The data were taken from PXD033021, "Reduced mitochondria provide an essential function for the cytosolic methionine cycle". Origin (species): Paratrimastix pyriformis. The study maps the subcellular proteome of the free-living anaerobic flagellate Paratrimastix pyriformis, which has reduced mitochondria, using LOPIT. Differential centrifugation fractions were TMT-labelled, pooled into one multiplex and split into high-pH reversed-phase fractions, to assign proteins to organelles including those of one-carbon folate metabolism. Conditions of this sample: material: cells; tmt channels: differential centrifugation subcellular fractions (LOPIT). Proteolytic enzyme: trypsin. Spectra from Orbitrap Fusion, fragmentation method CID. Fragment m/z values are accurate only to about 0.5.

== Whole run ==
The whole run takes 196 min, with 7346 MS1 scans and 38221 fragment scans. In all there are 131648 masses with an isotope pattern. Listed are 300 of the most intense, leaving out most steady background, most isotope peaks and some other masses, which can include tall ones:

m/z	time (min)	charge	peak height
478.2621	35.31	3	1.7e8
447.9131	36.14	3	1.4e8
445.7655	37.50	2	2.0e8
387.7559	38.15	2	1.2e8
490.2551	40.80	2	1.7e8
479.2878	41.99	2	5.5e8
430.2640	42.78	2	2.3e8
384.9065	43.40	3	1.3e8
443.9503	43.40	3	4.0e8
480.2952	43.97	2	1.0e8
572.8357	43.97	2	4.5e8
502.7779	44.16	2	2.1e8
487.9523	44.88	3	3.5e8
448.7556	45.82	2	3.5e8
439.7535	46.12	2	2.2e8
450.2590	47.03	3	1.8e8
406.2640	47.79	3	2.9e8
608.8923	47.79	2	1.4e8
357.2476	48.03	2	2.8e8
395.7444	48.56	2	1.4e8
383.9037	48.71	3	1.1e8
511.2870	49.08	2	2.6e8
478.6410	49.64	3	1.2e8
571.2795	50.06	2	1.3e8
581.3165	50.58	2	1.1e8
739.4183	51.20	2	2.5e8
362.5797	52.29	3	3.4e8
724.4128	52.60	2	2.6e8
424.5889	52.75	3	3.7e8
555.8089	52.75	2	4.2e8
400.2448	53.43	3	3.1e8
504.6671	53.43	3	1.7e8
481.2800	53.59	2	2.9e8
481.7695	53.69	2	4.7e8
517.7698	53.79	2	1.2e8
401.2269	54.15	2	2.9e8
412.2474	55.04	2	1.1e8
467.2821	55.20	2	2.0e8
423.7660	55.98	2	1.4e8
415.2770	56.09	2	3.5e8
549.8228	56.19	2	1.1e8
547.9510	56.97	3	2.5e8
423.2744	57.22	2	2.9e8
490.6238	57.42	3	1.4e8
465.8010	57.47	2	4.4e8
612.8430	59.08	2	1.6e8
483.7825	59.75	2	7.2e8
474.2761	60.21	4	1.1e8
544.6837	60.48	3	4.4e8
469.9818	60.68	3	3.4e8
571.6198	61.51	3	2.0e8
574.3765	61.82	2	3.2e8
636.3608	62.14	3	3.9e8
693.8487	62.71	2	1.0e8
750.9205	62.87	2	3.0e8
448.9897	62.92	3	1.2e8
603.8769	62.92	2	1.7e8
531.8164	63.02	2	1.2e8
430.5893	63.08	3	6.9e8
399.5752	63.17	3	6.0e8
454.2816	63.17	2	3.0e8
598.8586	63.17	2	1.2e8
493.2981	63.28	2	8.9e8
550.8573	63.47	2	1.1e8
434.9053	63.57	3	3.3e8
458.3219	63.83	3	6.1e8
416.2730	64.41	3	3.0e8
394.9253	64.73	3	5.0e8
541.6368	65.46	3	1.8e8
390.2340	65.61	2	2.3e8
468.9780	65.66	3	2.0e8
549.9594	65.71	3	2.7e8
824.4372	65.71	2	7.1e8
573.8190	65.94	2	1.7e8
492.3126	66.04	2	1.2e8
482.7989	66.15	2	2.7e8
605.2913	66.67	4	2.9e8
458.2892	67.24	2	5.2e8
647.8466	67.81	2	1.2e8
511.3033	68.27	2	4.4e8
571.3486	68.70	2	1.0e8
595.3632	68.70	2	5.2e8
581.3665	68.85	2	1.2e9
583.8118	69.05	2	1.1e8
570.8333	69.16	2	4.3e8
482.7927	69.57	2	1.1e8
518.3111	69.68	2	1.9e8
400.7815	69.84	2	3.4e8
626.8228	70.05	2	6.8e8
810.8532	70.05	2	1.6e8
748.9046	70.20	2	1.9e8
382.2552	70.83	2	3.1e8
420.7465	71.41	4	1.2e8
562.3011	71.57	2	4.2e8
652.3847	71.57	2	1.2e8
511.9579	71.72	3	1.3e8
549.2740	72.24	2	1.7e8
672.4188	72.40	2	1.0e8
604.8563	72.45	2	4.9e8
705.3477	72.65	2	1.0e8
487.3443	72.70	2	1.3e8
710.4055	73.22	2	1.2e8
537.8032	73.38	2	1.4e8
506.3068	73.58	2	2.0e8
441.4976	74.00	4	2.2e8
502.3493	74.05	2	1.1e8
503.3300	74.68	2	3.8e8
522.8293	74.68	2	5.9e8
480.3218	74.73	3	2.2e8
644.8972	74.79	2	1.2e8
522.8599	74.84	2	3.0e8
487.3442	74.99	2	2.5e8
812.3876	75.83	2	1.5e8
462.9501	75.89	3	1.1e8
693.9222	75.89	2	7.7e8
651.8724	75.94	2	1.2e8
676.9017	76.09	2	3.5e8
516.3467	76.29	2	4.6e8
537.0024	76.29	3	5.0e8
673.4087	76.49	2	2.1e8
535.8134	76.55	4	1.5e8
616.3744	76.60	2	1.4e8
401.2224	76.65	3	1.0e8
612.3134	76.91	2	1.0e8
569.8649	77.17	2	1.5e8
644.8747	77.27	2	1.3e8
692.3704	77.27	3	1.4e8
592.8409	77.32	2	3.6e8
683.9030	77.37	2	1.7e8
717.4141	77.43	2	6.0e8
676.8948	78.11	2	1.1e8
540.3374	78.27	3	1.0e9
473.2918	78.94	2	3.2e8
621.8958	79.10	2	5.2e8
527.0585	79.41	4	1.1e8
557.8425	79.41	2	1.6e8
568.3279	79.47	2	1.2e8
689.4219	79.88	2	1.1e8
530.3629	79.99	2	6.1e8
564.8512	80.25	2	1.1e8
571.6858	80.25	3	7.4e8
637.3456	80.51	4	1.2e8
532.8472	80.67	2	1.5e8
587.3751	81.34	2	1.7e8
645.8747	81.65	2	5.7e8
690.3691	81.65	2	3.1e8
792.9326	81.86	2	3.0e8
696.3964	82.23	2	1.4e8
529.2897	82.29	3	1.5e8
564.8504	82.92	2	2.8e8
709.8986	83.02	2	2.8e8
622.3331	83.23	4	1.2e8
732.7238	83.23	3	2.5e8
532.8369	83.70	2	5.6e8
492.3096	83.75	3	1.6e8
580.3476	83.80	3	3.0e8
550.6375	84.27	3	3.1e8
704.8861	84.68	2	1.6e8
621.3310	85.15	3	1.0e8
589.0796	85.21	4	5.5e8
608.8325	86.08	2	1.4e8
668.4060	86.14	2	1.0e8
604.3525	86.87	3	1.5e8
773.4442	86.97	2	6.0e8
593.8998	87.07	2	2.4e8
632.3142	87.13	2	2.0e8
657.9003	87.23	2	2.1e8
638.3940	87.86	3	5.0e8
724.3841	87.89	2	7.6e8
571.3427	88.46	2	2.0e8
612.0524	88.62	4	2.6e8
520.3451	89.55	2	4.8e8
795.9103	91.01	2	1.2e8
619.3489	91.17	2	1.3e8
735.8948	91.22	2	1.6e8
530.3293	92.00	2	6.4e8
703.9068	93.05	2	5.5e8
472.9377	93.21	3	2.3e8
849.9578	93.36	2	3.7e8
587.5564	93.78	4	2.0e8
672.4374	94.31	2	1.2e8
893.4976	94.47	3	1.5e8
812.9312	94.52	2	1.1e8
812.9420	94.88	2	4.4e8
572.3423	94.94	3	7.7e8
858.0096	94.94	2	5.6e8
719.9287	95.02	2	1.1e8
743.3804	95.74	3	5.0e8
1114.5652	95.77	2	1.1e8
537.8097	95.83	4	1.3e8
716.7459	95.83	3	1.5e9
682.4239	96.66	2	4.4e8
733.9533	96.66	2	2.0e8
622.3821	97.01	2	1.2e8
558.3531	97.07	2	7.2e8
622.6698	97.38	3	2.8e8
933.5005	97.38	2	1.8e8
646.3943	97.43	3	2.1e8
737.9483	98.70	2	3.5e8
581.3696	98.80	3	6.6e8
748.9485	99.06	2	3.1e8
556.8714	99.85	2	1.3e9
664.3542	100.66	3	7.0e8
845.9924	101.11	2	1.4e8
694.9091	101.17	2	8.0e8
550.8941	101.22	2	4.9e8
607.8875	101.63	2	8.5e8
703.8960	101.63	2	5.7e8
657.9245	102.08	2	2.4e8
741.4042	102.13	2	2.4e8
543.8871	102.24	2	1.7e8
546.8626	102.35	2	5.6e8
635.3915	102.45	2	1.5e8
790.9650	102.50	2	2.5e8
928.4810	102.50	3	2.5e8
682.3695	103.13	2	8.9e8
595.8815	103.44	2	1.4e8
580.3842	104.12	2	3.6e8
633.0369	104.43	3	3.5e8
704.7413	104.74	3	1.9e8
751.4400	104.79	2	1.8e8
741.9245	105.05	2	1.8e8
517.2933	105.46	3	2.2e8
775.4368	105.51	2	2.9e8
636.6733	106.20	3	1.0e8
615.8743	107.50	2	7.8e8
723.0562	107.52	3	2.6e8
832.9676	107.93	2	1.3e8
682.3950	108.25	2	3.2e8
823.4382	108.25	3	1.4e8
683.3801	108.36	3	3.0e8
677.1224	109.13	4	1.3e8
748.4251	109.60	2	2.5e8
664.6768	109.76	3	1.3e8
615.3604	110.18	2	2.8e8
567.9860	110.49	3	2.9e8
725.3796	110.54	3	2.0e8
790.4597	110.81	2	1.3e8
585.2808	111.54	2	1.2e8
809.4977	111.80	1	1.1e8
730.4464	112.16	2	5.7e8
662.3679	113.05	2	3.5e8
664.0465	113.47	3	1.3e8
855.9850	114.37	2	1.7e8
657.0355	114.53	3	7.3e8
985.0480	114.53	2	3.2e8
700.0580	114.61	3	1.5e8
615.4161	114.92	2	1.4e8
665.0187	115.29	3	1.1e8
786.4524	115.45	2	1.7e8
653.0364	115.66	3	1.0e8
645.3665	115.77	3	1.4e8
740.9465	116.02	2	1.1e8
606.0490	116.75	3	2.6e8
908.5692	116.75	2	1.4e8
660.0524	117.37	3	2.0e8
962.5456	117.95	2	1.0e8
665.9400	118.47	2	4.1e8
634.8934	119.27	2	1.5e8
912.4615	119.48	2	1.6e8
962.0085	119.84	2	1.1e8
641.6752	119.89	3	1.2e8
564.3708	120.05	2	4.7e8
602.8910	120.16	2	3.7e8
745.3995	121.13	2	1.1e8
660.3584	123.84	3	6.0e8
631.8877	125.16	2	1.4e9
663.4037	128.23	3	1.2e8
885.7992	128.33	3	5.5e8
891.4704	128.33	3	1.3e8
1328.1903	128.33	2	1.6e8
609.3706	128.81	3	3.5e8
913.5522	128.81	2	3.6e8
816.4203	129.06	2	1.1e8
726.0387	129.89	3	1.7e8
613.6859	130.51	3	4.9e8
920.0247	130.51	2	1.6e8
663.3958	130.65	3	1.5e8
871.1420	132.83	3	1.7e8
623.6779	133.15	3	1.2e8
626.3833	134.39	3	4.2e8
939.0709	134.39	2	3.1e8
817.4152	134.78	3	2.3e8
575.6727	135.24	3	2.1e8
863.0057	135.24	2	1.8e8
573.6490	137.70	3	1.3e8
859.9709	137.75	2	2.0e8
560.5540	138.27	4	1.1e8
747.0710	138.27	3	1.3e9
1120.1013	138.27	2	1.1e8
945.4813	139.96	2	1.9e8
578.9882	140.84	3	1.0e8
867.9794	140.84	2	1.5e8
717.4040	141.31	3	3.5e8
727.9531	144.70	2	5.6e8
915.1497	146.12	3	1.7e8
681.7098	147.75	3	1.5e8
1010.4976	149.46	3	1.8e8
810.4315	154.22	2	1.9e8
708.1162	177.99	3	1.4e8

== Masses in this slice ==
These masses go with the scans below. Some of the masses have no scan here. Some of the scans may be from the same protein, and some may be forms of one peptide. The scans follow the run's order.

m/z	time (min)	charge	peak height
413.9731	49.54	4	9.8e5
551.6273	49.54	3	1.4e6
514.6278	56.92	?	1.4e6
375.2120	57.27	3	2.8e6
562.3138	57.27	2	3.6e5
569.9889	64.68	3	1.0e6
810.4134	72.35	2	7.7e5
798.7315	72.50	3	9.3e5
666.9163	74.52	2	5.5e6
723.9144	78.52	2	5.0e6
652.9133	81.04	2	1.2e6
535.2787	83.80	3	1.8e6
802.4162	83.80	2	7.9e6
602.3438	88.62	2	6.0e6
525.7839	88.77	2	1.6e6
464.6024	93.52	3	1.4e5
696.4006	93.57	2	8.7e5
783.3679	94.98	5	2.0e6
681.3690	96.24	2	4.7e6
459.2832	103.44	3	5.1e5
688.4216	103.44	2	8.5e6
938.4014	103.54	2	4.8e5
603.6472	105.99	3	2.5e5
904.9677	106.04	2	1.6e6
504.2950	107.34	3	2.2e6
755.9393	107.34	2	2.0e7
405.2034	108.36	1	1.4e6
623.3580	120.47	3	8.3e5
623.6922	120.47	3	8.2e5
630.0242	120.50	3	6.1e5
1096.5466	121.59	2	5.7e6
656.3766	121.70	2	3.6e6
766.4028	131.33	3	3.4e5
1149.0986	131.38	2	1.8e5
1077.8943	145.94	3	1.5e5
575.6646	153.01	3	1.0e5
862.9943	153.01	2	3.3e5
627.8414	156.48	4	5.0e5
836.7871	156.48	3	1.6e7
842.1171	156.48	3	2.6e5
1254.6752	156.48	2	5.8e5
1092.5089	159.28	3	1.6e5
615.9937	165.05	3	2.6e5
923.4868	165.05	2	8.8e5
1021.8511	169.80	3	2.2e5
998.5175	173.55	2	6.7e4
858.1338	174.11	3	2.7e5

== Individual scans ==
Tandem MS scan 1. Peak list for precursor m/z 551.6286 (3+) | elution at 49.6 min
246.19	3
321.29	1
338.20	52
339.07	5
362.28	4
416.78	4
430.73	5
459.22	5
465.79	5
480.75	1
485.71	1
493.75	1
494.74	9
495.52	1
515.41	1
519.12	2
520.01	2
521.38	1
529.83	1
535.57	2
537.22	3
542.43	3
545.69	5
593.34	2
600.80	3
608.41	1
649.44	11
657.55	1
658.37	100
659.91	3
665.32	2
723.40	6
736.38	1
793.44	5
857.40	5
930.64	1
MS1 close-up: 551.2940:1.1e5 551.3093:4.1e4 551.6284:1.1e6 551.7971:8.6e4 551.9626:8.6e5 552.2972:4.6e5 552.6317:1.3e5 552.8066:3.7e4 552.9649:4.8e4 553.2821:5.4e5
What it could be: {"[TMT6plex]-VAHADHGALVDYR": "99%"}
From: Extradiol ring-cleavage dioxygenase (PAPYR_4557, A0ABQ8UPP6)
Ions assigned: {"b11²⁺": 658.37, "y2": 338.20, "b11-H2O²⁺": 649.44, "b8²⁺": 494.74, "b5": 723.40, "prec-H2O³⁺": 545.69, "b6²⁺": 430.73, "b7²⁺": 459.22, "y8²⁺": 465.79, "y7": 793.44, "b5²⁺": 362.28, "b10²⁺": 600.80, "b3": 537.22, "b9-H2O²⁺": 542.43, "y5": 665.32, "y6": 736.38, "b4": 608.41}

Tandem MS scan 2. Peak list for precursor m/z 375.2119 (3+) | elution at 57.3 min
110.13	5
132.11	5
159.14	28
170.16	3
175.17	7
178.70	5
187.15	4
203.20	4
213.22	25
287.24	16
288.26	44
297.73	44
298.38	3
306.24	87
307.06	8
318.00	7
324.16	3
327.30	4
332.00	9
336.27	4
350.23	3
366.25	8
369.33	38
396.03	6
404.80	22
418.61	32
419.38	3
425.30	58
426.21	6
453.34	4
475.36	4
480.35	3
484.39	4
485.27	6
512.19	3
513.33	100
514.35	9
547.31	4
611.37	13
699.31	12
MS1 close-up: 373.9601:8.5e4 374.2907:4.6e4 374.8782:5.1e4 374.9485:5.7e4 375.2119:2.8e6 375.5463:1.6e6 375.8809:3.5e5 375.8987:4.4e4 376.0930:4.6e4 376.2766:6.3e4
What it could be: {"[TMT6plex]-GPEWHLR": "99%"}
From: Extradiol ring-cleavage dioxygenase (PAPYR_4557, A0ABQ8UPP6)
Ions assigned: {"b3": 513.33, "y4²⁺": 306.24, "y3": 425.30, "y2": 288.26, "prec-H2O³⁺": 369.33, "b5²⁺": 418.61, "Imm-W": 159.14, "y3²⁺": 213.22, "b1": 287.24, "y4": 611.37, "b4": 699.31, "b3 M+1": 514.35, "b2-H2O": 366.25, "y1": 175.17, "y3 M+1": 426.21, "a3": 485.27, "Imm-H": 110.13, "b6²⁺": 475.36, "b4²⁺": 350.23}

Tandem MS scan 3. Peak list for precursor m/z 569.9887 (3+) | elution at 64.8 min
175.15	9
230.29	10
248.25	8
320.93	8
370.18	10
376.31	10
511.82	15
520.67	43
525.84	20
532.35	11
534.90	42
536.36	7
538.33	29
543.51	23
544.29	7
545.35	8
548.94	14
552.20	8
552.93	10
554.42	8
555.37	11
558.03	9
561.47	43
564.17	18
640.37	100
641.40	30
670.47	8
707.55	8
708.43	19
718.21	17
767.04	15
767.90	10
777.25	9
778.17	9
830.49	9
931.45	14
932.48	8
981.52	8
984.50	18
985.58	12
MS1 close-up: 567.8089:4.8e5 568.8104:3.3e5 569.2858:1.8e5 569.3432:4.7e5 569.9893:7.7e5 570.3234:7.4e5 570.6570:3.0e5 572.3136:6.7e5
What it could be: {"[TMT6plex]-LQQAC[Carbamidomethyl]THPGLVVR": "95%"}
From: DNA repair protein rad-5 (PAPYR_10182, A0ABQ8UBI5)
Ions assigned: {"y6": 640.37, "b7²⁺": 534.90, "y6 M+1": 641.40, "y5": 543.51, "b7-H2O²⁺": 525.84, "prec-H2O³⁺": 564.17, "b11²⁺": 718.21, "b6": 931.45, "y10²⁺": 555.37, "y1": 175.15, "b5": 830.49, "b4": 670.47, "b6 M+1": 932.48, "y6²⁺": 320.93}

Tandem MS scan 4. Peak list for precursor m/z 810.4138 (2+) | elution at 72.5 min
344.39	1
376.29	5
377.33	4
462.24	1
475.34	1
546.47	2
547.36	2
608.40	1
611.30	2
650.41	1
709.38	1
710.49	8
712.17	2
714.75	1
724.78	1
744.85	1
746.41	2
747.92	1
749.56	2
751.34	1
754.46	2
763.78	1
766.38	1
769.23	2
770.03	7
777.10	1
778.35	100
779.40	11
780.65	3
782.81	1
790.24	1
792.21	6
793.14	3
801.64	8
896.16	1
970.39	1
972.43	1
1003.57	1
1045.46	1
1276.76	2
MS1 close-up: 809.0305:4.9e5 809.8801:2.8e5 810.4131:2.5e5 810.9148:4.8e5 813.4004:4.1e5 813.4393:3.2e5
What it could be: {"[TMT6plex]-NGPILM[Oxidation]VGC[Carbamidomethyl]GNSR": "90%"}
From: Methyltransferase type 11 domain-containing protein (PAPYR_6439, A0ABQ8UF84)
Ions assigned: {"prec-H2O²⁺": 801.64, "y3": 376.29}

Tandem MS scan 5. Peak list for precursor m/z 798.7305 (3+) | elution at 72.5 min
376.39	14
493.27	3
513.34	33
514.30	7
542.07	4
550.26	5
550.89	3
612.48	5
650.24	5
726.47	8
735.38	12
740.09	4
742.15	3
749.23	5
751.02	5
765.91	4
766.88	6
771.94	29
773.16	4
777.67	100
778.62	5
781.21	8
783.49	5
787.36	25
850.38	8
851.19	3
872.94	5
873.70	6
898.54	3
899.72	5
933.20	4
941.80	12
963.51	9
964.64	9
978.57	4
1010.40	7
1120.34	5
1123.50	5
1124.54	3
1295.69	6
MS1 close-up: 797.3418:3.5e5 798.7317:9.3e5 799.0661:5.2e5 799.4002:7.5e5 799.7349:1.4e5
What it could be: {"[TMT6plex]-GTM[Oxidation]DSLLC[Carbamidomethyl]GDNSTANVHK[TMT6plex]": "99%"}
From: Methyltransferase type 11 domain-containing protein (PAPYR_6439, A0ABQ8UF84)
Ions assigned: {"y2": 513.34, "y1": 376.39, "b16²⁺": 941.80, "b7": 963.51, "b6": 850.38, "y4": 726.47, "y2 M+1": 514.30, "b10": 1295.69, "y3": 612.48, "y8²⁺": 550.26, "b8": 1123.50, "b4": 650.24, "y14²⁺": 872.94, "y6": 898.54, "b8 M+1": 1124.54, "b6 M+1": 851.19, "y7²⁺": 493.27}

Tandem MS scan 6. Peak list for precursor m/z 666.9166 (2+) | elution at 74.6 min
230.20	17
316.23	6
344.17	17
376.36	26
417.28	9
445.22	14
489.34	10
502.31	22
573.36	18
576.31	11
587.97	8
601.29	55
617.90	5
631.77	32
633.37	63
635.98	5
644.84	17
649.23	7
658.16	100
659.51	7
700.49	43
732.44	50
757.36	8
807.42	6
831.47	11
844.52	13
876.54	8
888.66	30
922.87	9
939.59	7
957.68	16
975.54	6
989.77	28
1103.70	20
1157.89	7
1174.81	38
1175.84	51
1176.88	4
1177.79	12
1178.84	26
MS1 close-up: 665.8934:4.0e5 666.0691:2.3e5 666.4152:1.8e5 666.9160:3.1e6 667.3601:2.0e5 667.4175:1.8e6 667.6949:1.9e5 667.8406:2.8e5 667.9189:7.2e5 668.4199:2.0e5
What it could be: {"[TMT6plex]-NTGVVGSLK[TMT6plex]": "99%"}
From: Band 7/Mec-2 family protein (PAPYR_6791, A0ABQ8UGX3)
Ions assigned: {"prec-H2O²⁺": 658.16, "y4": 633.37, "b4": 601.29, "y5": 732.44, "b5": 700.49, "y7": 888.66, "y8": 989.77, "y1": 376.36, "b3": 502.31, "a4": 573.36, "b1": 344.17, "b8": 957.68, "b2": 445.22, "b7": 844.52, "y3": 576.31, "y6": 831.47, "y2": 489.34, "a2": 417.28, "b6": 757.36, "b8-H2O": 939.59, "a1": 316.23}

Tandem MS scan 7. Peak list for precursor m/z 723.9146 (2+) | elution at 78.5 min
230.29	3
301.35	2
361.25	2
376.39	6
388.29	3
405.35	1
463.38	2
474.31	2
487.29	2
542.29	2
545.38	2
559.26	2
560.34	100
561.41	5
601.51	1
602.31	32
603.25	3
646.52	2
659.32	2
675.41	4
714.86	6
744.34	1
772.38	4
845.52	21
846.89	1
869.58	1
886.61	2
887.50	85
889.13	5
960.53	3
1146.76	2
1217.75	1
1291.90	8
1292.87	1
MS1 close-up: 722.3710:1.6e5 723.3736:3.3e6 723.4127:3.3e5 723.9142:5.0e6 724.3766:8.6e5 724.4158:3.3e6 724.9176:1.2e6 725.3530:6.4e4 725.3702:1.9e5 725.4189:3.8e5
What it could be: {"[TMT6plex]-ASVDGLDPSK[TMT6plex]": "99%"}
From: T-complex protein 1 subunit delta (PAPYR_8727, A0ABQ8UA52)
Ions assigned: {"y3": 560.34, "b7": 887.50, "b4": 602.31, "y6": 845.52, "prec-H2O²⁺": 714.86, "y1": 376.39, "y3 M+1": 561.41, "b6": 772.38, "y4": 675.41, "y7": 960.53, "b4 M+1": 603.25, "b2": 388.29, "b1": 301.35, "y9": 1146.76, "y3-H2O": 542.29, "b3": 487.29, "b5": 659.32, "y2": 463.38, "b7-H2O": 869.58}

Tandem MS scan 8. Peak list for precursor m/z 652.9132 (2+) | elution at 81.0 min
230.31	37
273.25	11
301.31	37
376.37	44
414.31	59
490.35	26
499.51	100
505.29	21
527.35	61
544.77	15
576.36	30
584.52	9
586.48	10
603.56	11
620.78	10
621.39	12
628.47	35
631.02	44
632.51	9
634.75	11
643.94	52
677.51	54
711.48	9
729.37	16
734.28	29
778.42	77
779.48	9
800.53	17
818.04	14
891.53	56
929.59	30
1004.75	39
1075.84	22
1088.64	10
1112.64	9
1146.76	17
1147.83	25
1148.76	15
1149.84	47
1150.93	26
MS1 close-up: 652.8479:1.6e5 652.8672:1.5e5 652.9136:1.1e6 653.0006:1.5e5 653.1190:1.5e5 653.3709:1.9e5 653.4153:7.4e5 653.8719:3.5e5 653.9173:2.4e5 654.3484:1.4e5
What it could be: {"[TMT6plex]-ALLTTAEK[TMT6plex]": "99%"}
From: Non-specific serine/threonine protein kinase (PAPYR_3145, A0ABQ8UMX0)
Ions assigned: {"a3": 499.51, "y5": 778.42, "b3": 527.35, "b2": 414.31, "y6": 891.53, "y4": 677.51, "prec-H2O²⁺": 643.94, "y1": 376.37, "y7": 1004.75, "b1": 301.31, "b4": 628.47, "y3": 576.36, "b7": 929.59, "y2": 505.29, "b6": 800.53, "b5": 729.37, "a1": 273.25, "y5 M+1": 779.48, "b5-H2O": 711.48}

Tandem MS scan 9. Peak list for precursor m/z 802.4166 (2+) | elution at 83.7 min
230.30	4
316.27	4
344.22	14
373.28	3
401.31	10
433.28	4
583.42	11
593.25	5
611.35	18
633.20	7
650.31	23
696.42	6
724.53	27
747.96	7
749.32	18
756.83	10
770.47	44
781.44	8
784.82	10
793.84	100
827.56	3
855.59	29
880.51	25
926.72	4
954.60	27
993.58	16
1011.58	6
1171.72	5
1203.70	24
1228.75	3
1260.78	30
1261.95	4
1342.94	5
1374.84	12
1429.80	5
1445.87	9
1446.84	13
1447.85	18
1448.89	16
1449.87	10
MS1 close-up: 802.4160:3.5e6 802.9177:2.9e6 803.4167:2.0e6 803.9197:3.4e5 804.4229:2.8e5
What it could be: {"[TMT6plex]-NGPILMVGC[Carbamidomethyl]GNSR": "99%"}
From: Methyltransferase type 11 domain-containing protein (PAPYR_6439, A0ABQ8UF84)
Ions assigned: {"prec-H2O²⁺": 793.84, "y12": 1260.78, "b6": 855.59, "b5": 724.53, "b7": 954.60, "y8": 880.51, "y11": 1203.70, "y6": 650.31, "b4": 611.35, "y7": 749.32, "y9": 993.58, "b1": 344.22, "a4": 583.42, "b2": 401.31, "y6-NH3": 633.20, "a5": 696.42, "b8": 1011.58, "b9": 1171.72, "b12": 1429.80, "b11": 1342.94, "y5": 593.25, "a1": 316.27, "a7": 926.72, "y12 M+1": 1261.95, "y4": 433.28, "b10": 1228.75, "a6": 827.56, "a2": 373.28}

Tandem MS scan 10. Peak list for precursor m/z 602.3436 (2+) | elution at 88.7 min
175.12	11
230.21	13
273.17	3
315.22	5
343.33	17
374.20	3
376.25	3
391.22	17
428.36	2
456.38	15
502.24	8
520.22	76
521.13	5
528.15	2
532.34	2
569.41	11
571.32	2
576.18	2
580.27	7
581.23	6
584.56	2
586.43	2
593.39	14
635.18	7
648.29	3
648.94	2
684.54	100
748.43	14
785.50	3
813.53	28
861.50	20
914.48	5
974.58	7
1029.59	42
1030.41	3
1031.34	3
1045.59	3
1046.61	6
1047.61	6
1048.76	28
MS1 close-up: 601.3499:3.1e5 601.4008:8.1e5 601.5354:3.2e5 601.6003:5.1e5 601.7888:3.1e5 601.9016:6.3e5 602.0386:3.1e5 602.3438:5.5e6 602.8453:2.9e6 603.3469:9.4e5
What it could be: {"[TMT6plex]-LILDETDR": "99%"}
From: T-complex protein 1 subunit delta (PAPYR_8727, A0ABQ8UA52)
Ions assigned: {"b4": 684.54, "y4": 520.22, "b7": 1029.59, "b5": 813.53, "y7": 861.50, "y3": 391.22, "b1": 343.33, "b2": 456.38, "prec-H2O²⁺": 593.39, "y6": 748.43, "b3": 569.41, "y1": 175.12, "y4-H2O": 502.24, "y5": 635.18, "a1": 315.22, "y4 M+1": 521.13, "b6": 914.48, "y3-NH3": 374.20, "b7 M+1": 1030.41, "y2-NH3": 273.17, "a5": 785.50, "a2": 428.36}

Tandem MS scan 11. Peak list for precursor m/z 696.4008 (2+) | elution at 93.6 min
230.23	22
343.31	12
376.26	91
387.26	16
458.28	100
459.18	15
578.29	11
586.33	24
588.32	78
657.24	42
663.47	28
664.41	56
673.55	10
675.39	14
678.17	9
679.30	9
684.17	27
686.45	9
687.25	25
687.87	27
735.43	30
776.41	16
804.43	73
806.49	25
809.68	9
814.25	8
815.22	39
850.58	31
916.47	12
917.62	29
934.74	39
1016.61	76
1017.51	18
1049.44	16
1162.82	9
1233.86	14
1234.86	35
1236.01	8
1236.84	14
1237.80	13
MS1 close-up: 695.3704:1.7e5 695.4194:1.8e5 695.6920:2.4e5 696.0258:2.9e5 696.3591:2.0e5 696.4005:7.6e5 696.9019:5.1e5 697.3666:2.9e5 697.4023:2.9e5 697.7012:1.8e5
What it could be: {"[TMT6plex]-LDQAFPDK[TMT6plex]": "99%"}
From: Methyltransferase type 11 domain-containing protein (PAPYR_6439, A0ABQ8UF84)
Ions assigned: {"b2": 458.28, "y1": 376.26, "y3": 588.32, "b7": 1016.61, "b5": 804.43, "b4": 657.24, "y6": 934.74, "y4": 735.43, "y5": 806.49, "prec-H2O²⁺": 687.25, "b3": 586.33, "b7 M+1": 1017.51, "y7": 1049.44, "a5": 776.41, "b2 M+1": 459.18, "y6-H2O": 916.47, "b1": 343.31}

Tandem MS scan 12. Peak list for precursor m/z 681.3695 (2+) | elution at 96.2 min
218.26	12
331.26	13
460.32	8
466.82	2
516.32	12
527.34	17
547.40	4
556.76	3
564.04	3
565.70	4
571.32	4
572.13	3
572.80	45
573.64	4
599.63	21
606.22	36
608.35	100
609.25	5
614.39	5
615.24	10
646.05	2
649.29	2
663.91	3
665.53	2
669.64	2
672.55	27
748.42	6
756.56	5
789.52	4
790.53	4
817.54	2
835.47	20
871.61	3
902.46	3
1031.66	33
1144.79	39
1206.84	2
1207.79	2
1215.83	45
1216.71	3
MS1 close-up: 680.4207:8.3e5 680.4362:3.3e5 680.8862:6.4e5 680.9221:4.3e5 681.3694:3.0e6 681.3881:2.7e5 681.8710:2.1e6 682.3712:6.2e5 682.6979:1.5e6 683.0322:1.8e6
What it could be: {"[TMT6plex]-MVSSNSPVLAQ": "99%"}
From: T-complex protein 1 subunit delta (PAPYR_8727, A0ABQ8UA52)
Ions assigned: {"b10": 1215.83, "b9": 1144.79, "b8": 1031.66, "prec-H2O²⁺": 672.55, "b6": 835.47, "y5": 527.34, "y3": 331.26, "y2": 218.26, "b2": 460.32, "b5": 748.42, "y6": 614.39, "b3": 547.40, "b10 M+1": 1216.71, "y9": 902.46, "b6-H2O": 817.54}

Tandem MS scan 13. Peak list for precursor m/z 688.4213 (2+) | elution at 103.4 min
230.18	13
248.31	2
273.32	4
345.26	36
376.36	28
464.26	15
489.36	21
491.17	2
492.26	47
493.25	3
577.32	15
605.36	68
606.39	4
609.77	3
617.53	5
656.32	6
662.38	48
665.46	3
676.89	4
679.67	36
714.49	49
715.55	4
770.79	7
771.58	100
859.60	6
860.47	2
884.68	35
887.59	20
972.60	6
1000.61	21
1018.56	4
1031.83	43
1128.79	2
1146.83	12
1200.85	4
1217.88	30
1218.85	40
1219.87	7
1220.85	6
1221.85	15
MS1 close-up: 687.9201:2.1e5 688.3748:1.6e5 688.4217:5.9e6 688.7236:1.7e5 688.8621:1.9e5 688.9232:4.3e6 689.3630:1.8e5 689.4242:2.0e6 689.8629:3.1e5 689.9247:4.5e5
What it could be: {"[TMT6plex]-DFLGPQLK[TMT6plex]": "99%"}
From: O-Glycosyl hydrolase family 30 (PAPYR_7898, A0ABQ8UEG7)
Ions assigned: {"y5": 771.58, "b3": 605.36, "y4": 714.49, "b4": 662.38, "b2": 492.26, "y7": 1031.83, "prec-H2O²⁺": 679.67, "b1": 345.26, "y6": 884.68, "y1": 376.36, "y2": 489.36, "b7": 1000.61, "b6": 887.59, "a3": 577.32, "a2": 464.26, "a7": 972.60, "a6": 859.60, "y3": 617.53, "b3 M+1": 606.39, "y4 M+1": 715.55, "b2 M+1": 493.25}

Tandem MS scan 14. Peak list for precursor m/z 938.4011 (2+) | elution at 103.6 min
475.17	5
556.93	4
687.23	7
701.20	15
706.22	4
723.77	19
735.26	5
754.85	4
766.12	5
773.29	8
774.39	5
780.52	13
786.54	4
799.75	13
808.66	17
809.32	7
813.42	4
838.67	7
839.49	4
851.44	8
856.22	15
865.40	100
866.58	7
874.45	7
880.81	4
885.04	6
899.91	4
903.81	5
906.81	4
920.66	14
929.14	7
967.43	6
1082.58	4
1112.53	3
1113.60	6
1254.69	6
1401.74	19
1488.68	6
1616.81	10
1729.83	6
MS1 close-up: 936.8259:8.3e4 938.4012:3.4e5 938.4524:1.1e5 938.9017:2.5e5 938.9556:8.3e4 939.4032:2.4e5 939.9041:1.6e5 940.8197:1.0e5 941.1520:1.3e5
What it could be: {"[TMT6plex]-MTEDM[Oxidation]NDDGFSQIQ": "80%", "[TMT6plex]-M[Oxidation]TEDMNDDGFSQIQ": "5%"}
Positional isomers that this scan does not fully resolve.
From: Methyltransferase type 11 domain-containing protein (PAPYR_6439, A0ABQ8UF84)
Ions assigned, assuming the first: {"b10": 1401.74, "b12": 1616.81, "b13": 1729.83, "b11": 1488.68, "b9": 1254.69, "b6": 967.43, "y4": 475.17, "b7": 1082.58}

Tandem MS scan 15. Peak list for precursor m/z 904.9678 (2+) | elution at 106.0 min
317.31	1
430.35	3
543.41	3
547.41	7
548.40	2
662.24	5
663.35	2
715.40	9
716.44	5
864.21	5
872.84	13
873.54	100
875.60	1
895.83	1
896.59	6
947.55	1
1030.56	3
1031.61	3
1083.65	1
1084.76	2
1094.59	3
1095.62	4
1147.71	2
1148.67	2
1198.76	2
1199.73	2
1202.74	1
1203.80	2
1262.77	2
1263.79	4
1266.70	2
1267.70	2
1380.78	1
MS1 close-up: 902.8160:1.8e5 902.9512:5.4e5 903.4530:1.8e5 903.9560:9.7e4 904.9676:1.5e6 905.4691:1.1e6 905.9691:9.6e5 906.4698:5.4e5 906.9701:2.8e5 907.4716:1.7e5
What it could be: {"[TMT6plex]-SIIGDM[Oxidation]GLDDTLASR": "99%"}
From: Band 7/Mec-2 family protein (PAPYR_6791, A0ABQ8UGX3)
Ions assigned: {"y8-NH3": 873.54, "b5": 715.40, "y5": 547.41, "b5 M+1": 716.44, "y10": 1094.59, "b2": 430.35, "b3": 543.41, "y5 M+1": 548.40, "b10": 1262.77, "b9": 1147.71, "b1": 317.31}

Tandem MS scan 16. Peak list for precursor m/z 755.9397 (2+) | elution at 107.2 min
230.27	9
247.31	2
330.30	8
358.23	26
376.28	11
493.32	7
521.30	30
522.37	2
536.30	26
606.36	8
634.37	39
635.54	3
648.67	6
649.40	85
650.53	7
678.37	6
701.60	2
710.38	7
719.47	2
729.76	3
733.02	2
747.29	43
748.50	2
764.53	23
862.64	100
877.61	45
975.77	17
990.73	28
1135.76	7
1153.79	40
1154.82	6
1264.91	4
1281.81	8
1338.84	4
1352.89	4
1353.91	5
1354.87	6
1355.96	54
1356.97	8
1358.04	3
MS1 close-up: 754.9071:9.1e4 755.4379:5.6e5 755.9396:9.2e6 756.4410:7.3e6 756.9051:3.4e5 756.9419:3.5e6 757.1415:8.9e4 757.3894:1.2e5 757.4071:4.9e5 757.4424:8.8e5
What it could be: {"[TMT6plex]-QYILDIC[Carbamidomethyl]K[TMT6plex]": "99%"}
From: T-complex protein 1 subunit delta (PAPYR_8727, A0ABQ8UA52)
Ions assigned: {"b5": 862.64, "y3": 649.40, "y5": 877.61, "prec-H2O²⁺": 747.29, "y7": 1153.79, "b3": 634.37, "b2": 521.30, "y6": 990.73, "b1": 358.23, "y2": 536.30, "y4": 764.53, "b6": 975.77, "y1": 376.28, "a1": 330.30, "a3": 606.36, "y3 M+1": 650.53, "a2": 493.32, "y7 M+1": 1154.82, "b3 M+1": 635.54, "a4": 719.47, "b2 M+1": 522.37}

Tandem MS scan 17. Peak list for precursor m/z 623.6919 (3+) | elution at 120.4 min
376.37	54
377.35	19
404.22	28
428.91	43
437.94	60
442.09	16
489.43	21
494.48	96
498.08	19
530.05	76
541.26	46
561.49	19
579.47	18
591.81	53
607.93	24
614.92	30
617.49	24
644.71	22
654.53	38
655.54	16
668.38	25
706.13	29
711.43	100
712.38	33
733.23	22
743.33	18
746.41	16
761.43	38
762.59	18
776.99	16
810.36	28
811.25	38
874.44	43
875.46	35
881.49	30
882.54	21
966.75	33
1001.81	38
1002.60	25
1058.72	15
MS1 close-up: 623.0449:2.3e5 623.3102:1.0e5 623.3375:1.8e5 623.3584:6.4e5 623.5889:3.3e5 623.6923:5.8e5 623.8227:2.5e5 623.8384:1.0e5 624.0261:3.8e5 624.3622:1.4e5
What it could be: {"[TMT6plex]-FAPDTLLAVGLHSAAR as its M+1 isotope": "99%"}
From: Uncharacterized protein (PAPYR_2808, A0ABQ8UP52)
Ions assigned: {"y7": 711.43, "b8²⁺": 530.05, "y5": 541.26, "b6": 874.44, "y6": 654.53, "b5": 761.43, "y7 M+1": 712.38, "y9": 881.49, "y8": 810.36, "y4": 404.22, "prec-H2O³⁺": 617.49, "b10²⁺": 607.93, "b12²⁺": 733.23, "y9 M+1": 882.54, "y10²⁺ or y15³⁺": 498.08, "b5 M+1": 762.59, "b9²⁺": 579.47, "b5-H2O": 743.33, "y15²⁺": 746.41, "y6 M+1": 655.54, "y13³⁺": 442.09, "b8": 1058.72}

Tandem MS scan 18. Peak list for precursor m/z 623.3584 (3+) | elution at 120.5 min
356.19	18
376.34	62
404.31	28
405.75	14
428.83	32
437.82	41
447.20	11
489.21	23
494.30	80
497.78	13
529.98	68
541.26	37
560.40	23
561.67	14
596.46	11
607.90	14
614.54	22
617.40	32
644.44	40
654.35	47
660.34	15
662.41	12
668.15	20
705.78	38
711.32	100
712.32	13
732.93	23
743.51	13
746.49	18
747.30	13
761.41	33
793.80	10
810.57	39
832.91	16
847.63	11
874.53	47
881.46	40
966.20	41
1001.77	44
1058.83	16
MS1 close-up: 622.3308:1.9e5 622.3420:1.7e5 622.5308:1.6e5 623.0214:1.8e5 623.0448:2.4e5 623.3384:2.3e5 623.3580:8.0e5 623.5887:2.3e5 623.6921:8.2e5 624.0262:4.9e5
What it could be: {"[TMT6plex]-FAPDTLLAVGLHSAAR": "99%"}
From: Uncharacterized protein (PAPYR_2808, A0ABQ8UP52)
Ions assigned: {"y7": 711.32, "b8²⁺": 529.98, "b6": 874.53, "y6": 654.35, "y9": 881.46, "y8": 810.57, "y5": 541.26, "b5": 761.41, "prec-H2O³⁺": 617.40, "y4": 404.31, "b12²⁺": 732.93, "y15²⁺": 746.49, "y7²⁺": 356.19, "b4": 660.34, "b10²⁺": 607.90, "y8²⁺": 405.75, "y7 M+1": 712.32, "y10²⁺": 497.78, "y13²⁺": 662.41, "b15²⁺": 847.63}

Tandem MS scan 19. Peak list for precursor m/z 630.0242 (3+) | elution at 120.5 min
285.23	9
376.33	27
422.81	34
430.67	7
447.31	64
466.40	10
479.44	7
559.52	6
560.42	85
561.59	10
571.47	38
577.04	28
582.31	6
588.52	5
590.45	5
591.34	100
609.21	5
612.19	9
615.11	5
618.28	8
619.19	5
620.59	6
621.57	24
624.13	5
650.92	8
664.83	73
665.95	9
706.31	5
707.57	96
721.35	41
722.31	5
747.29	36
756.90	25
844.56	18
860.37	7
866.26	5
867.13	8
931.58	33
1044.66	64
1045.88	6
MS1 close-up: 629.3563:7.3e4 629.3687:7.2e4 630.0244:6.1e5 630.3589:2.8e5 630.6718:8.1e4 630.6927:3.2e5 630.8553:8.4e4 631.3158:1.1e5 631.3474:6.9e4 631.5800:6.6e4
What it could be: {"[TMT6plex]-DATN[Deamidated]DLALHFLAK[TMT6plex]": "90%"}
From: T-complex protein 1 subunit delta (PAPYR_8727, A0ABQ8UA52)
Ions assigned: {"b9²⁺": 591.34, "y4": 707.57, "y3": 560.42, "b10²⁺": 664.83, "y2": 447.31, "b8": 1044.66, "b11²⁺": 721.35, "y8²⁺": 571.47, "b5": 747.29, "y5²⁺": 422.81, "b7": 931.58, "y1": 376.33, "b12²⁺": 756.90, "y5": 844.56, "y3 M+1": 561.59, "b7²⁺": 466.40, "y6²⁺": 479.44, "b6": 860.37, "b6²⁺": 430.67, "b9-H2O²⁺": 582.31, "prec-H2O³⁺": 624.13}

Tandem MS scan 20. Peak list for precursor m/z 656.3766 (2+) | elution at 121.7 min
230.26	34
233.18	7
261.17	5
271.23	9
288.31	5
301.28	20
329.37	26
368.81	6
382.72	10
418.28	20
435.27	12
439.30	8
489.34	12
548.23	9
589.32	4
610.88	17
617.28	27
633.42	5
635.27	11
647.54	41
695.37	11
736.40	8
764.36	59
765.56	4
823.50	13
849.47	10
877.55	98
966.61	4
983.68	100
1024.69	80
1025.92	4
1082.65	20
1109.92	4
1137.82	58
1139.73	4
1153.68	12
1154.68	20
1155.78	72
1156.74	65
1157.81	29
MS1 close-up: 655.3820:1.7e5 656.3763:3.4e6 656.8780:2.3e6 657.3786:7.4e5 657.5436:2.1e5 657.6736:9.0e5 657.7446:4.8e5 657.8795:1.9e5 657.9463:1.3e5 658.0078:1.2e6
What it could be: {"[TMT6plex]-VC[Carbamidomethyl]QFIFLR": "99%"}
From: dCTP deaminase (PAPYR_8186, A0ABQ8UFS3)
Ions assigned: {"y7": 983.68, "b5": 877.55, "b6": 1024.69, "b4": 764.36, "b7": 1137.82, "prec-H2O²⁺": 647.54, "b3": 617.28, "b1": 329.37, "a1": 301.28, "y3-NH3": 418.28, "y6": 823.50, "b2": 489.34, "y3": 435.27, "y5": 695.37, "a5": 849.47, "y4": 548.23, "y2-NH3": 271.23, "a4": 736.40, "y2": 288.31, "b4 M+1": 765.56, "a3": 589.32, "y7-NH3": 966.61}

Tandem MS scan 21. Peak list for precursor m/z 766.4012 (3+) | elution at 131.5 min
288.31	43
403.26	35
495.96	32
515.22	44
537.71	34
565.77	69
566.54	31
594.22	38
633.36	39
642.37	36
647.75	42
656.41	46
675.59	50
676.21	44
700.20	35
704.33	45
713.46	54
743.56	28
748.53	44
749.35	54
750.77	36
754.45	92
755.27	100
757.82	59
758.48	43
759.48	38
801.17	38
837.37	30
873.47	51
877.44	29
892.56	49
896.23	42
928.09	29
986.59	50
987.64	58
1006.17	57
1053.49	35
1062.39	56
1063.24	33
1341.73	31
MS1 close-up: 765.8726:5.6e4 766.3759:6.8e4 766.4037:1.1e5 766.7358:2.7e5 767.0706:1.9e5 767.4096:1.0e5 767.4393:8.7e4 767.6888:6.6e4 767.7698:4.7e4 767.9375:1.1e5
What it could be: {"[TMT6plex]-QYINQGGTGYLDGWNLIR": "90%"}
From: MINDY deubiquitinase domain-containing protein (PAPYR_12603, A0ABQ8U632)
Ions assigned: {"b17²⁺": 1062.39, "y7": 873.47, "y8": 986.59, "b10²⁺": 656.41, "b4": 748.53, "y6": 758.48, "y2": 288.31}

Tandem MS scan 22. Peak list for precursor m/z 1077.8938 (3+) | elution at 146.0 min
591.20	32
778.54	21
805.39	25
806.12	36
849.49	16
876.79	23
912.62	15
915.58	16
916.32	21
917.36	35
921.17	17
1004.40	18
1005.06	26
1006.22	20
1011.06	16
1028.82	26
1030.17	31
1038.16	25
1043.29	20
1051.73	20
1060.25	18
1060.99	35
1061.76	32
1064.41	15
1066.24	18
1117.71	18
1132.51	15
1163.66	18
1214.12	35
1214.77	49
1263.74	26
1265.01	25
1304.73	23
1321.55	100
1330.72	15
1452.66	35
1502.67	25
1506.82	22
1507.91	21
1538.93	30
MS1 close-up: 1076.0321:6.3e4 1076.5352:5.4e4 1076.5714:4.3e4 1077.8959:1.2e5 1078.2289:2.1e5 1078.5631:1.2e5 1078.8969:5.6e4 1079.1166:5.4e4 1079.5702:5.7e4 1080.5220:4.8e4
What it could be: {"[TMT6plex]-VFDVDAAGLPERPEPNAFVAEAVQAYAR": "75%"}
From: Uncharacterized protein (PAPYR_1854, A0ABQ8UT70), if the peptide is right
Ions assigned: {"y25²⁺": 1321.55, "b10": 1214.77, "y23²⁺": 1214.12, "y27²⁺": 1452.66, "b3": 591.20, "b5": 805.39, "y14": 1506.82, "y14 M+1": 1507.91, "y7": 778.54, "b8 or b17²⁺": 1004.40, "b9": 1117.71}

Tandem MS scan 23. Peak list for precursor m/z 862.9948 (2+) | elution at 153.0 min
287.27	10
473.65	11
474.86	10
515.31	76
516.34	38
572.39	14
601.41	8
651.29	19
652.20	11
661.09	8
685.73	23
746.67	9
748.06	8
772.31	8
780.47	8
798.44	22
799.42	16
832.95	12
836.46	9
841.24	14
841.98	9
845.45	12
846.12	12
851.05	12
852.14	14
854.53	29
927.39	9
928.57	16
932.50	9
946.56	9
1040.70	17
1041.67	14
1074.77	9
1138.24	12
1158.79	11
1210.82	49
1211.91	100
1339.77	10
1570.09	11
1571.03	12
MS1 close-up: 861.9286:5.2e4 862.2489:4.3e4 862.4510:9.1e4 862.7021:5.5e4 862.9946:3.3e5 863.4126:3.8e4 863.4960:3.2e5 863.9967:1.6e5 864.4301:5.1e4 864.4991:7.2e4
What it could be: {"[TMT6plex]-GLDGILFETYVLR": "99%"}
From: Uncharacterized protein (PAPYR_7940, A0ABQ8UBR1)
Ions assigned: {"b3": 515.31, "y10": 1210.82, "b6": 798.44, "y5": 651.29, "y8": 1040.70, "b4": 572.39, "b1": 287.27, "b8": 1074.77, "y7": 927.39, "y6": 780.47}

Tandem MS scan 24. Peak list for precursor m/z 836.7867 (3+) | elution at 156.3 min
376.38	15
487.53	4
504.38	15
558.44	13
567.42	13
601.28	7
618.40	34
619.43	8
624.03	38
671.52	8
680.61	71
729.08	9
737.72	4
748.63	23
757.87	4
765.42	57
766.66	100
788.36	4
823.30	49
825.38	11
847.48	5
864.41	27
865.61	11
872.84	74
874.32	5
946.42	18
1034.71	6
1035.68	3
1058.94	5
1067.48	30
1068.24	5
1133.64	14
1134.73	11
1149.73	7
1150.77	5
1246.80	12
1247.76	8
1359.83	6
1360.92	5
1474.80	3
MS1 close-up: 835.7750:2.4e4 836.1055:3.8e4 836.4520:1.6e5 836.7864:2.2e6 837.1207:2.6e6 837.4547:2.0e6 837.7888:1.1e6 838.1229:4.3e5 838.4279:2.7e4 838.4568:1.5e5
What it could be: {"[TMT6plex]-LGGAMEDTELIDGLVFNQK[TMT6plex]": "99%"}
From: T-complex protein 1 subunit delta (PAPYR_8727, A0ABQ8UA52)
Ions assigned: {"b13²⁺": 766.66, "b15²⁺": 872.84, "b11²⁺": 680.61, "y4": 765.42, "b14²⁺": 823.30, "b10²⁺": 624.03, "y3": 618.40, "b18²⁺": 1067.48, "b16²⁺": 946.42, "y1": 376.38, "y2": 504.38, "b9": 1133.64, "b9²⁺": 567.42, "b9-H2O²⁺": 558.44, "b10": 1246.80, "b9 M+1": 1134.73, "b12-H2O²⁺": 729.08, "b10 M+1": 1247.76, "b11-H2O²⁺": 671.52, "y3 M+1": 619.43, "y8": 1149.73, "y7": 1034.71, "b11": 1359.83, "b11 M+1": 1360.92, "y8 M+1": 1150.77, "y5-NH3": 847.48, "b6": 788.36, "b12": 1474.80, "y7 M+1": 1035.68}

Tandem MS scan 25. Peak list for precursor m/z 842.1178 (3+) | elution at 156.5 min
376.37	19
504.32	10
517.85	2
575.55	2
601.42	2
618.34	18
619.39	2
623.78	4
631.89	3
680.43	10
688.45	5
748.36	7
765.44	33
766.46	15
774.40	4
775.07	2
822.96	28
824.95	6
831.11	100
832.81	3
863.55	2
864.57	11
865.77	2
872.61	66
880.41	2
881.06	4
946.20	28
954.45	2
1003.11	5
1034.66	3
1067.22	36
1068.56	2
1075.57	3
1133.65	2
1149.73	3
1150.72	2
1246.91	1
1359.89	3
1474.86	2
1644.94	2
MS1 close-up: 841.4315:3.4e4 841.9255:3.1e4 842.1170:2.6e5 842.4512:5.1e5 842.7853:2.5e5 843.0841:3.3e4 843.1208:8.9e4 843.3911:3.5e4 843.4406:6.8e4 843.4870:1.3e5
Against scan 24, this peptide measures about 15.99 Da heavier. Shared peaks include scan 24's y1, y2, y3, y4 and y8. Shifted by that mass, divided by the ion's charge: that scan's b13²⁺ to 774.40, b14²⁺ to 831.11, b15²⁺ to 880.41.
What it could be: {"[TMT6plex]-LGGAM[Oxidation]EDTELIDGLVFNQK[TMT6plex]": "99%"}
From: T-complex protein 1 subunit delta (PAPYR_8727, A0ABQ8UA52)
Ions assigned: {"b14²⁺": 831.11, "y4": 765.44, "y1": 376.37, "y3": 618.34, "y4 M+1": 766.46, "y5": 864.57, "y2": 504.32, "y4-NH3": 748.36, "b13²⁺": 774.40, "y8": 1149.73, "y7²⁺": 517.85, "b15²⁺": 880.41, "y3 M+1": 619.39, "y8 M+1": 1150.72}

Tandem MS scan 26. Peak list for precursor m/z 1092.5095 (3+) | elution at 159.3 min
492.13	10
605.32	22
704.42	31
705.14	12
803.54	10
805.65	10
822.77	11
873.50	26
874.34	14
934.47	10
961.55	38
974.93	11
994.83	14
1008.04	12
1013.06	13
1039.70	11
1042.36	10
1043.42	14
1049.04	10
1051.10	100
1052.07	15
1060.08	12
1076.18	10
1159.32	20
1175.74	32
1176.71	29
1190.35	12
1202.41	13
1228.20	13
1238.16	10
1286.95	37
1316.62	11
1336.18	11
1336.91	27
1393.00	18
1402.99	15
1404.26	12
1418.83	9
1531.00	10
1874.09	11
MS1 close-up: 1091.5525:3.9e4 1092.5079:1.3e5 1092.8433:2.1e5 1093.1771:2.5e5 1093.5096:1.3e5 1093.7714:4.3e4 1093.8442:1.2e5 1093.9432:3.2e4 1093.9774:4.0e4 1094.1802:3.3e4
What it could be: {"[TMT6plex]-M[Oxidation]TEDM[Oxidation]NDDGFSQIQNIDVSAVVIDAMR": "90%"}
From: Methyltransferase type 11 domain-containing protein (PAPYR_6439, A0ABQ8UF84)
Ions assigned: {"b16²⁺": 1051.10, "y9": 961.55, "b21²⁺": 1286.95, "y11": 1175.74, "y6": 704.42, "y11 M+1": 1176.71, "b13²⁺": 873.50, "y5": 605.32, "b23²⁺": 1393.00, "y13": 1402.99, "b15²⁺ or y18-H2O²⁺": 994.83, "b20-H2O²⁺": 1228.20, "y15²⁺": 822.77, "b22²⁺": 1336.18, "y14": 1531.00, "y4": 492.13, "y7": 803.54}

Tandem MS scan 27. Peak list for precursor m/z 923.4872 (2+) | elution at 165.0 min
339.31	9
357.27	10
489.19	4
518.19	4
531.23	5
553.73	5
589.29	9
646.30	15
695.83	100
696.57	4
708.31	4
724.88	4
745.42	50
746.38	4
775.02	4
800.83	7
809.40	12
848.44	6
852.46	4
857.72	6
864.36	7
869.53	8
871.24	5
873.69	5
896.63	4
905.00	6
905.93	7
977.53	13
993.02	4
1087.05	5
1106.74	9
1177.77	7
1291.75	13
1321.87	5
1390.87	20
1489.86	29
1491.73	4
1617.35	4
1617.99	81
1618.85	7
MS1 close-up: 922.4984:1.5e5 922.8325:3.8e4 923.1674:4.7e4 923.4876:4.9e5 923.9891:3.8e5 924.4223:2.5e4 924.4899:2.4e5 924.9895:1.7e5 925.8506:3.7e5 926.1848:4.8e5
What it could be: {"[TMT6plex]-MGISDMIEANVVQPL": "99%"}
From: T-complex protein 1 subunit delta (PAPYR_8727, A0ABQ8UA52)
Ions assigned: {"b13": 1617.99, "b12": 1489.86, "b11": 1390.87, "b7": 977.53, "b10": 1291.75, "y3": 357.27, "y3-H2O": 339.31, "b8": 1106.74, "y8": 869.53, "b9": 1177.77, "b6": 864.36, "b13 M+1": 1618.85, "b3": 531.23, "y8-NH3": 852.46}

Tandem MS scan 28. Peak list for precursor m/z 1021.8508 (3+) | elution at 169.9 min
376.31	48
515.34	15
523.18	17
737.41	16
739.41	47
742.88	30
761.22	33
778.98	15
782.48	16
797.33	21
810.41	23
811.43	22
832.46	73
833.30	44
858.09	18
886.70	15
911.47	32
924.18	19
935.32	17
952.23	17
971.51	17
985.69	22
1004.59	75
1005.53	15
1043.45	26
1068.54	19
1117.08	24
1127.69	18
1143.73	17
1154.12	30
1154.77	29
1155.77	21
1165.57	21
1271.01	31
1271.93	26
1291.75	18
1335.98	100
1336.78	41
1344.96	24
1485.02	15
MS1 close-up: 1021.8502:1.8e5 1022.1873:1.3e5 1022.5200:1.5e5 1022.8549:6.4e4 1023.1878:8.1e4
What it could be: {"[TMT6plex]-WVFVAPPEGSNAASMFTMTADTFK[TMT6plex]": "90%"}
From: Proteinase inhibitor I42 chagasin domain-containing protein (PAPYR_5231, A0ABQ8UJG0)
Ions assigned: {"b5": 832.46, "y1": 376.31, "y4": 739.41, "b5 M+1": 833.30, "y6": 911.47, "b22²⁺": 1271.01, "b12²⁺": 742.88, "b20-H2O²⁺": 1154.12, "b23²⁺": 1344.96, "y5": 810.41, "b19²⁺": 1127.69, "y2": 523.18, "b16-H2O²⁺": 952.23, "b2": 515.34}

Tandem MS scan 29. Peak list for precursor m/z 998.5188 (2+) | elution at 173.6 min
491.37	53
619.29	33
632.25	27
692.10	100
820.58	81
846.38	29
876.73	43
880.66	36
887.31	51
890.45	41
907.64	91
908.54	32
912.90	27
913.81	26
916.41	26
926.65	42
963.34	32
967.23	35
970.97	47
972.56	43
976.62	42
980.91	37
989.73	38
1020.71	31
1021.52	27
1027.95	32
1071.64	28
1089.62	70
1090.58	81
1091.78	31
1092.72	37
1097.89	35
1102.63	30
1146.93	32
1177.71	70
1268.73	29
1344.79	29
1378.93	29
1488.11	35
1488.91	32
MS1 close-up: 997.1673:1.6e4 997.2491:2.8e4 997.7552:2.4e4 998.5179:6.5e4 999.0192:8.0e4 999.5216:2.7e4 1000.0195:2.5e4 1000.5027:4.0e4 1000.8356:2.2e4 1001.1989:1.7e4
What it could be: {"[Acetyl]-MNFIAGGTAALSESLDK[TMT6plex]": "90%"}
From: U6 snRNA-associated Sm-like protein LSm1 (LSM1, A0ABQ8UL98)
Ions assigned: {"y6": 907.64, "y5": 820.58, "b11": 1089.62, "y2": 491.37, "b10": 976.62, "prec-H2O²⁺": 989.73, "b5": 619.29, "y6 M+1": 908.54, "y7": 1020.71, "b11-H2O": 1071.64, "y10²⁺": 632.25}

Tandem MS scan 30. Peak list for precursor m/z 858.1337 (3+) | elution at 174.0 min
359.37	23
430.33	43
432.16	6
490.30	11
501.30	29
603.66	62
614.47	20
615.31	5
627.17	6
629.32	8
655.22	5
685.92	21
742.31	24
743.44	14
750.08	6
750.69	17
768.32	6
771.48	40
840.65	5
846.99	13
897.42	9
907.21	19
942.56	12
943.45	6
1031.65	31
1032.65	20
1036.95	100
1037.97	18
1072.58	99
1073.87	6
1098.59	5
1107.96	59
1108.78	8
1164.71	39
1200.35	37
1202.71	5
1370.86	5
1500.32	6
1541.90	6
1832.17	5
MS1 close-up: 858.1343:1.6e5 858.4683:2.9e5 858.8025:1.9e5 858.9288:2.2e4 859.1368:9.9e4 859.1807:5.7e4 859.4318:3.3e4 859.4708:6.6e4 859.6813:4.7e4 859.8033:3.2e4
What it could be: {"[TMT6plex]-FLLPGGGC[Carbamidomethyl]PEIEMSLQLAALAR": "99%"}
From: T-complex protein 1 subunit delta (PAPYR_8727, A0ABQ8UA52)
Ions assigned: {"b17²⁺": 1036.95, "b3": 603.66, "b19²⁺": 1107.96, "y4": 430.33, "y14²⁺": 771.48, "b8": 1031.65, "y5": 501.30, "y7": 742.31, "y3": 359.37, "b11²⁺": 685.92, "b8 M+1": 1032.65, "y6": 614.47, "b15-H2O²⁺": 907.21, "b12²⁺": 750.69, "y7 M+1": 743.44, "y9": 942.56, "b2": 490.30, "b10²⁺": 629.32, "y9 M+1": 943.45, "y14": 1541.90, "y10": 1073.87, "b11": 1370.86, "y6 M+1": 615.31, "y11": 1202.71}

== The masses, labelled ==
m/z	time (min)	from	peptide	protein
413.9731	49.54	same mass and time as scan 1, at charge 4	[TMT6plex]-VAHADHGALVDYR	Extradiol ring-cleavage dioxygenase (A0ABQ8UPP6)
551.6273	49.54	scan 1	[TMT6plex]-VAHADHGALVDYR	Extradiol ring-cleavage dioxygenase (A0ABQ8UPP6)
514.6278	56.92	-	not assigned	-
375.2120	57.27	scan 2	[TMT6plex]-GPEWHLR	Extradiol ring-cleavage dioxygenase (A0ABQ8UPP6)
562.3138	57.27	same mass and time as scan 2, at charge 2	[TMT6plex]-GPEWHLR	Extradiol ring-cleavage dioxygenase (A0ABQ8UPP6)
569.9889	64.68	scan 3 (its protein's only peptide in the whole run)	[TMT6plex]-LQQAC[Carbamidomethyl]THPGLVVR	DNA repair protein rad-5 (A0ABQ8UBI5) (rests on one peptide)
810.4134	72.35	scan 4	[TMT6plex]-NGPILM[Oxidation]VGC[Carbamidomethyl]GNSR	Methyltransferase type 11 domain-containing protein (A0ABQ8UF84)
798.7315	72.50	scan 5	[TMT6plex]-GTM[Oxidation]DSLLC[Carbamidomethyl]GDNSTANVHK[TMT6plex]	Methyltransferase type 11 domain-containing protein (A0ABQ8UF84)
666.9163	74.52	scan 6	[TMT6plex]-NTGVVGSLK[TMT6plex]	Band 7/Mec-2 family protein (A0ABQ8UGX3)
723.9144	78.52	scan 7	[TMT6plex]-ASVDGLDPSK[TMT6plex]	T-complex protein 1 subunit delta (A0ABQ8UA52)
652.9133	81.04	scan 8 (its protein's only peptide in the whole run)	[TMT6plex]-ALLTTAEK[TMT6plex]	Non-specific serine/threonine protein kinase (A0ABQ8UMX0) (rests on one peptide)
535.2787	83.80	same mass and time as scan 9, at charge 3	[TMT6plex]-NGPILMVGC[Carbamidomethyl]GNSR	Methyltransferase type 11 domain-containing protein (A0ABQ8UF84)
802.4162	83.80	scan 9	[TMT6plex]-NGPILMVGC[Carbamidomethyl]GNSR	Methyltransferase type 11 domain-containing protein (A0ABQ8UF84)
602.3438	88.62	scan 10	[TMT6plex]-LILDETDR	T-complex protein 1 subunit delta (A0ABQ8UA52)
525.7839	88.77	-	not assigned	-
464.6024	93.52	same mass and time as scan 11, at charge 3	[TMT6plex]-LDQAFPDK[TMT6plex]	Methyltransferase type 11 domain-containing protein (A0ABQ8UF84)
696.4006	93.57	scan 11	[TMT6plex]-LDQAFPDK[TMT6plex]	Methyltransferase type 11 domain-containing protein (A0ABQ8UF84)
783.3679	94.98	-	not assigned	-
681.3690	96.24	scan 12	[TMT6plex]-MVSSNSPVLAQ	T-complex protein 1 subunit delta (A0ABQ8UA52)
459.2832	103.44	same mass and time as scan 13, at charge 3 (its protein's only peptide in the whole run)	[TMT6plex]-DFLGPQLK[TMT6plex]	O-Glycosyl hydrolase family 30 (A0ABQ8UEG7) (rests on one peptide)
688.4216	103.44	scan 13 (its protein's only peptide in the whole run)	[TMT6plex]-DFLGPQLK[TMT6plex]	O-Glycosyl hydrolase family 30 (A0ABQ8UEG7) (rests on one peptide)
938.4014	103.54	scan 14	[TMT6plex]-MTEDM[Oxidation]NDDGFSQIQ (site uncertain)	Methyltransferase type 11 domain-containing protein (A0ABQ8UF84)
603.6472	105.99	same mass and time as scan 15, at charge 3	[TMT6plex]-SIIGDM[Oxidation]GLDDTLASR	Band 7/Mec-2 family protein (A0ABQ8UGX3)
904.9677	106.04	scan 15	[TMT6plex]-SIIGDM[Oxidation]GLDDTLASR	Band 7/Mec-2 family protein (A0ABQ8UGX3)
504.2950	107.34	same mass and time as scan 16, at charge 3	[TMT6plex]-QYILDIC[Carbamidomethyl]K[TMT6plex]	T-complex protein 1 subunit delta (A0ABQ8UA52)
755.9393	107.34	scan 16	[TMT6plex]-QYILDIC[Carbamidomethyl]K[TMT6plex]	T-complex protein 1 subunit delta (A0ABQ8UA52)
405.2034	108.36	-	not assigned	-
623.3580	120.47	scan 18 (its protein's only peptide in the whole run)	[TMT6plex]-FAPDTLLAVGLHSAAR	Uncharacterized protein (A0ABQ8UP52) (rests on one peptide)
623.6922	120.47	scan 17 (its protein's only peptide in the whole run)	[TMT6plex]-FAPDTLLAVGLHSAAR as its M+1 isotope	Uncharacterized protein (A0ABQ8UP52) (rests on one peptide)
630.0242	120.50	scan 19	[TMT6plex]-DATN[Deamidated]DLALHFLAK[TMT6plex]	T-complex protein 1 subunit delta (A0ABQ8UA52)
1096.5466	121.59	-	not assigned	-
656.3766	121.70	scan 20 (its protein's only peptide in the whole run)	[TMT6plex]-VC[Carbamidomethyl]QFIFLR	dCTP deaminase (A0ABQ8UFS3) (rests on one peptide)
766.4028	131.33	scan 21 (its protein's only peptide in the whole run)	[TMT6plex]-QYINQGGTGYLDGWNLIR	MINDY deubiquitinase domain-containing protein (A0ABQ8U632) (rests on one peptide)
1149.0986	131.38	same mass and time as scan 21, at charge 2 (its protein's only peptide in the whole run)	[TMT6plex]-QYINQGGTGYLDGWNLIR	MINDY deubiquitinase domain-containing protein (A0ABQ8U632) (rests on one peptide)
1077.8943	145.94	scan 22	[TMT6plex]-VFDVDAAGLPERPEPNAFVAEAVQAYAR (uncertain)	Uncharacterized protein (A0ABQ8UT70), if the peptide is right
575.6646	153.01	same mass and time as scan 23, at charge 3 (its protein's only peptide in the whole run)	[TMT6plex]-GLDGILFETYVLR	Uncharacterized protein (A0ABQ8UBR1) (rests on one peptide)
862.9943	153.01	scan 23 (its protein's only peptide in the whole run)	[TMT6plex]-GLDGILFETYVLR	Uncharacterized protein (A0ABQ8UBR1) (rests on one peptide)
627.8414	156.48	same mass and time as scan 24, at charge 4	[TMT6plex]-LGGAMEDTELIDGLVFNQK[TMT6plex]	T-complex protein 1 subunit delta (A0ABQ8UA52)
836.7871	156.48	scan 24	[TMT6plex]-LGGAMEDTELIDGLVFNQK[TMT6plex]	T-complex protein 1 subunit delta (A0ABQ8UA52)
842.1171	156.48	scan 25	[TMT6plex]-LGGAM[Oxidation]EDTELIDGLVFNQK[TMT6plex]	T-complex protein 1 subunit delta (A0ABQ8UA52)
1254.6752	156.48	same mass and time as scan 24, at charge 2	[TMT6plex]-LGGAMEDTELIDGLVFNQK[TMT6plex]	T-complex protein 1 subunit delta (A0ABQ8UA52)
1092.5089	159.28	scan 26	[TMT6plex]-M[Oxidation]TEDM[Oxidation]NDDGFSQIQNIDVSAVVIDAMR	Methyltransferase type 11 domain-containing protein (A0ABQ8UF84)
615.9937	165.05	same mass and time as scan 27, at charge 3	[TMT6plex]-MGISDMIEANVVQPL	T-complex protein 1 subunit delta (A0ABQ8UA52)
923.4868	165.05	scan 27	[TMT6plex]-MGISDMIEANVVQPL	T-complex protein 1 subunit delta (A0ABQ8UA52)
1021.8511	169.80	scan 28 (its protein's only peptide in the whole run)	[TMT6plex]-WVFVAPPEGSNAASMFTMTADTFK[TMT6plex]	Proteinase inhibitor I42 chagasin domain-containing protein (A0ABQ8UJG0) (rests on one peptide)
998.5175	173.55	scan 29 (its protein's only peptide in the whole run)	[Acetyl]-MNFIAGGTAALSESLDK[TMT6plex]	LSM1 (rests on one peptide)
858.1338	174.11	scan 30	[TMT6plex]-FLLPGGGC[Carbamidomethyl]PEIEMSLQLAALAR	T-complex protein 1 subunit delta (A0ABQ8UA52)

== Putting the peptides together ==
- Scans 1 and 2: 2 peptides of Extradiol ring-cleavage dioxygenase (PAPYR_4557, A0ABQ8UPP6). These scans cover residues 143-149 and 201-213 of its 266 residues.
- Scans 4, 5, 9, 11, 14 and 26: 5 peptides of Methyltransferase type 11 domain-containing protein (PAPYR_6439, A0ABQ8UF84). These scans cover residues 34-81 and 114-131 of its 217 residues.
- Scans 6 and 15: 2 peptides of Band 7/Mec-2 family protein (PAPYR_6791, A0ABQ8UGX3). These scans cover residues 272-286 and 408-416 of its 467 residues.
- Scans 7, 10, 12, 16, 19, 24, 25, 27 and 30: 8 peptides of T-complex protein 1 subunit delta (PAPYR_8727, A0ABQ8UA52). These scans cover residues 153-163, 192-210, 261-268, 287-299, 326-335, 375-382, 399-420 and 477-491 of its 518 residues.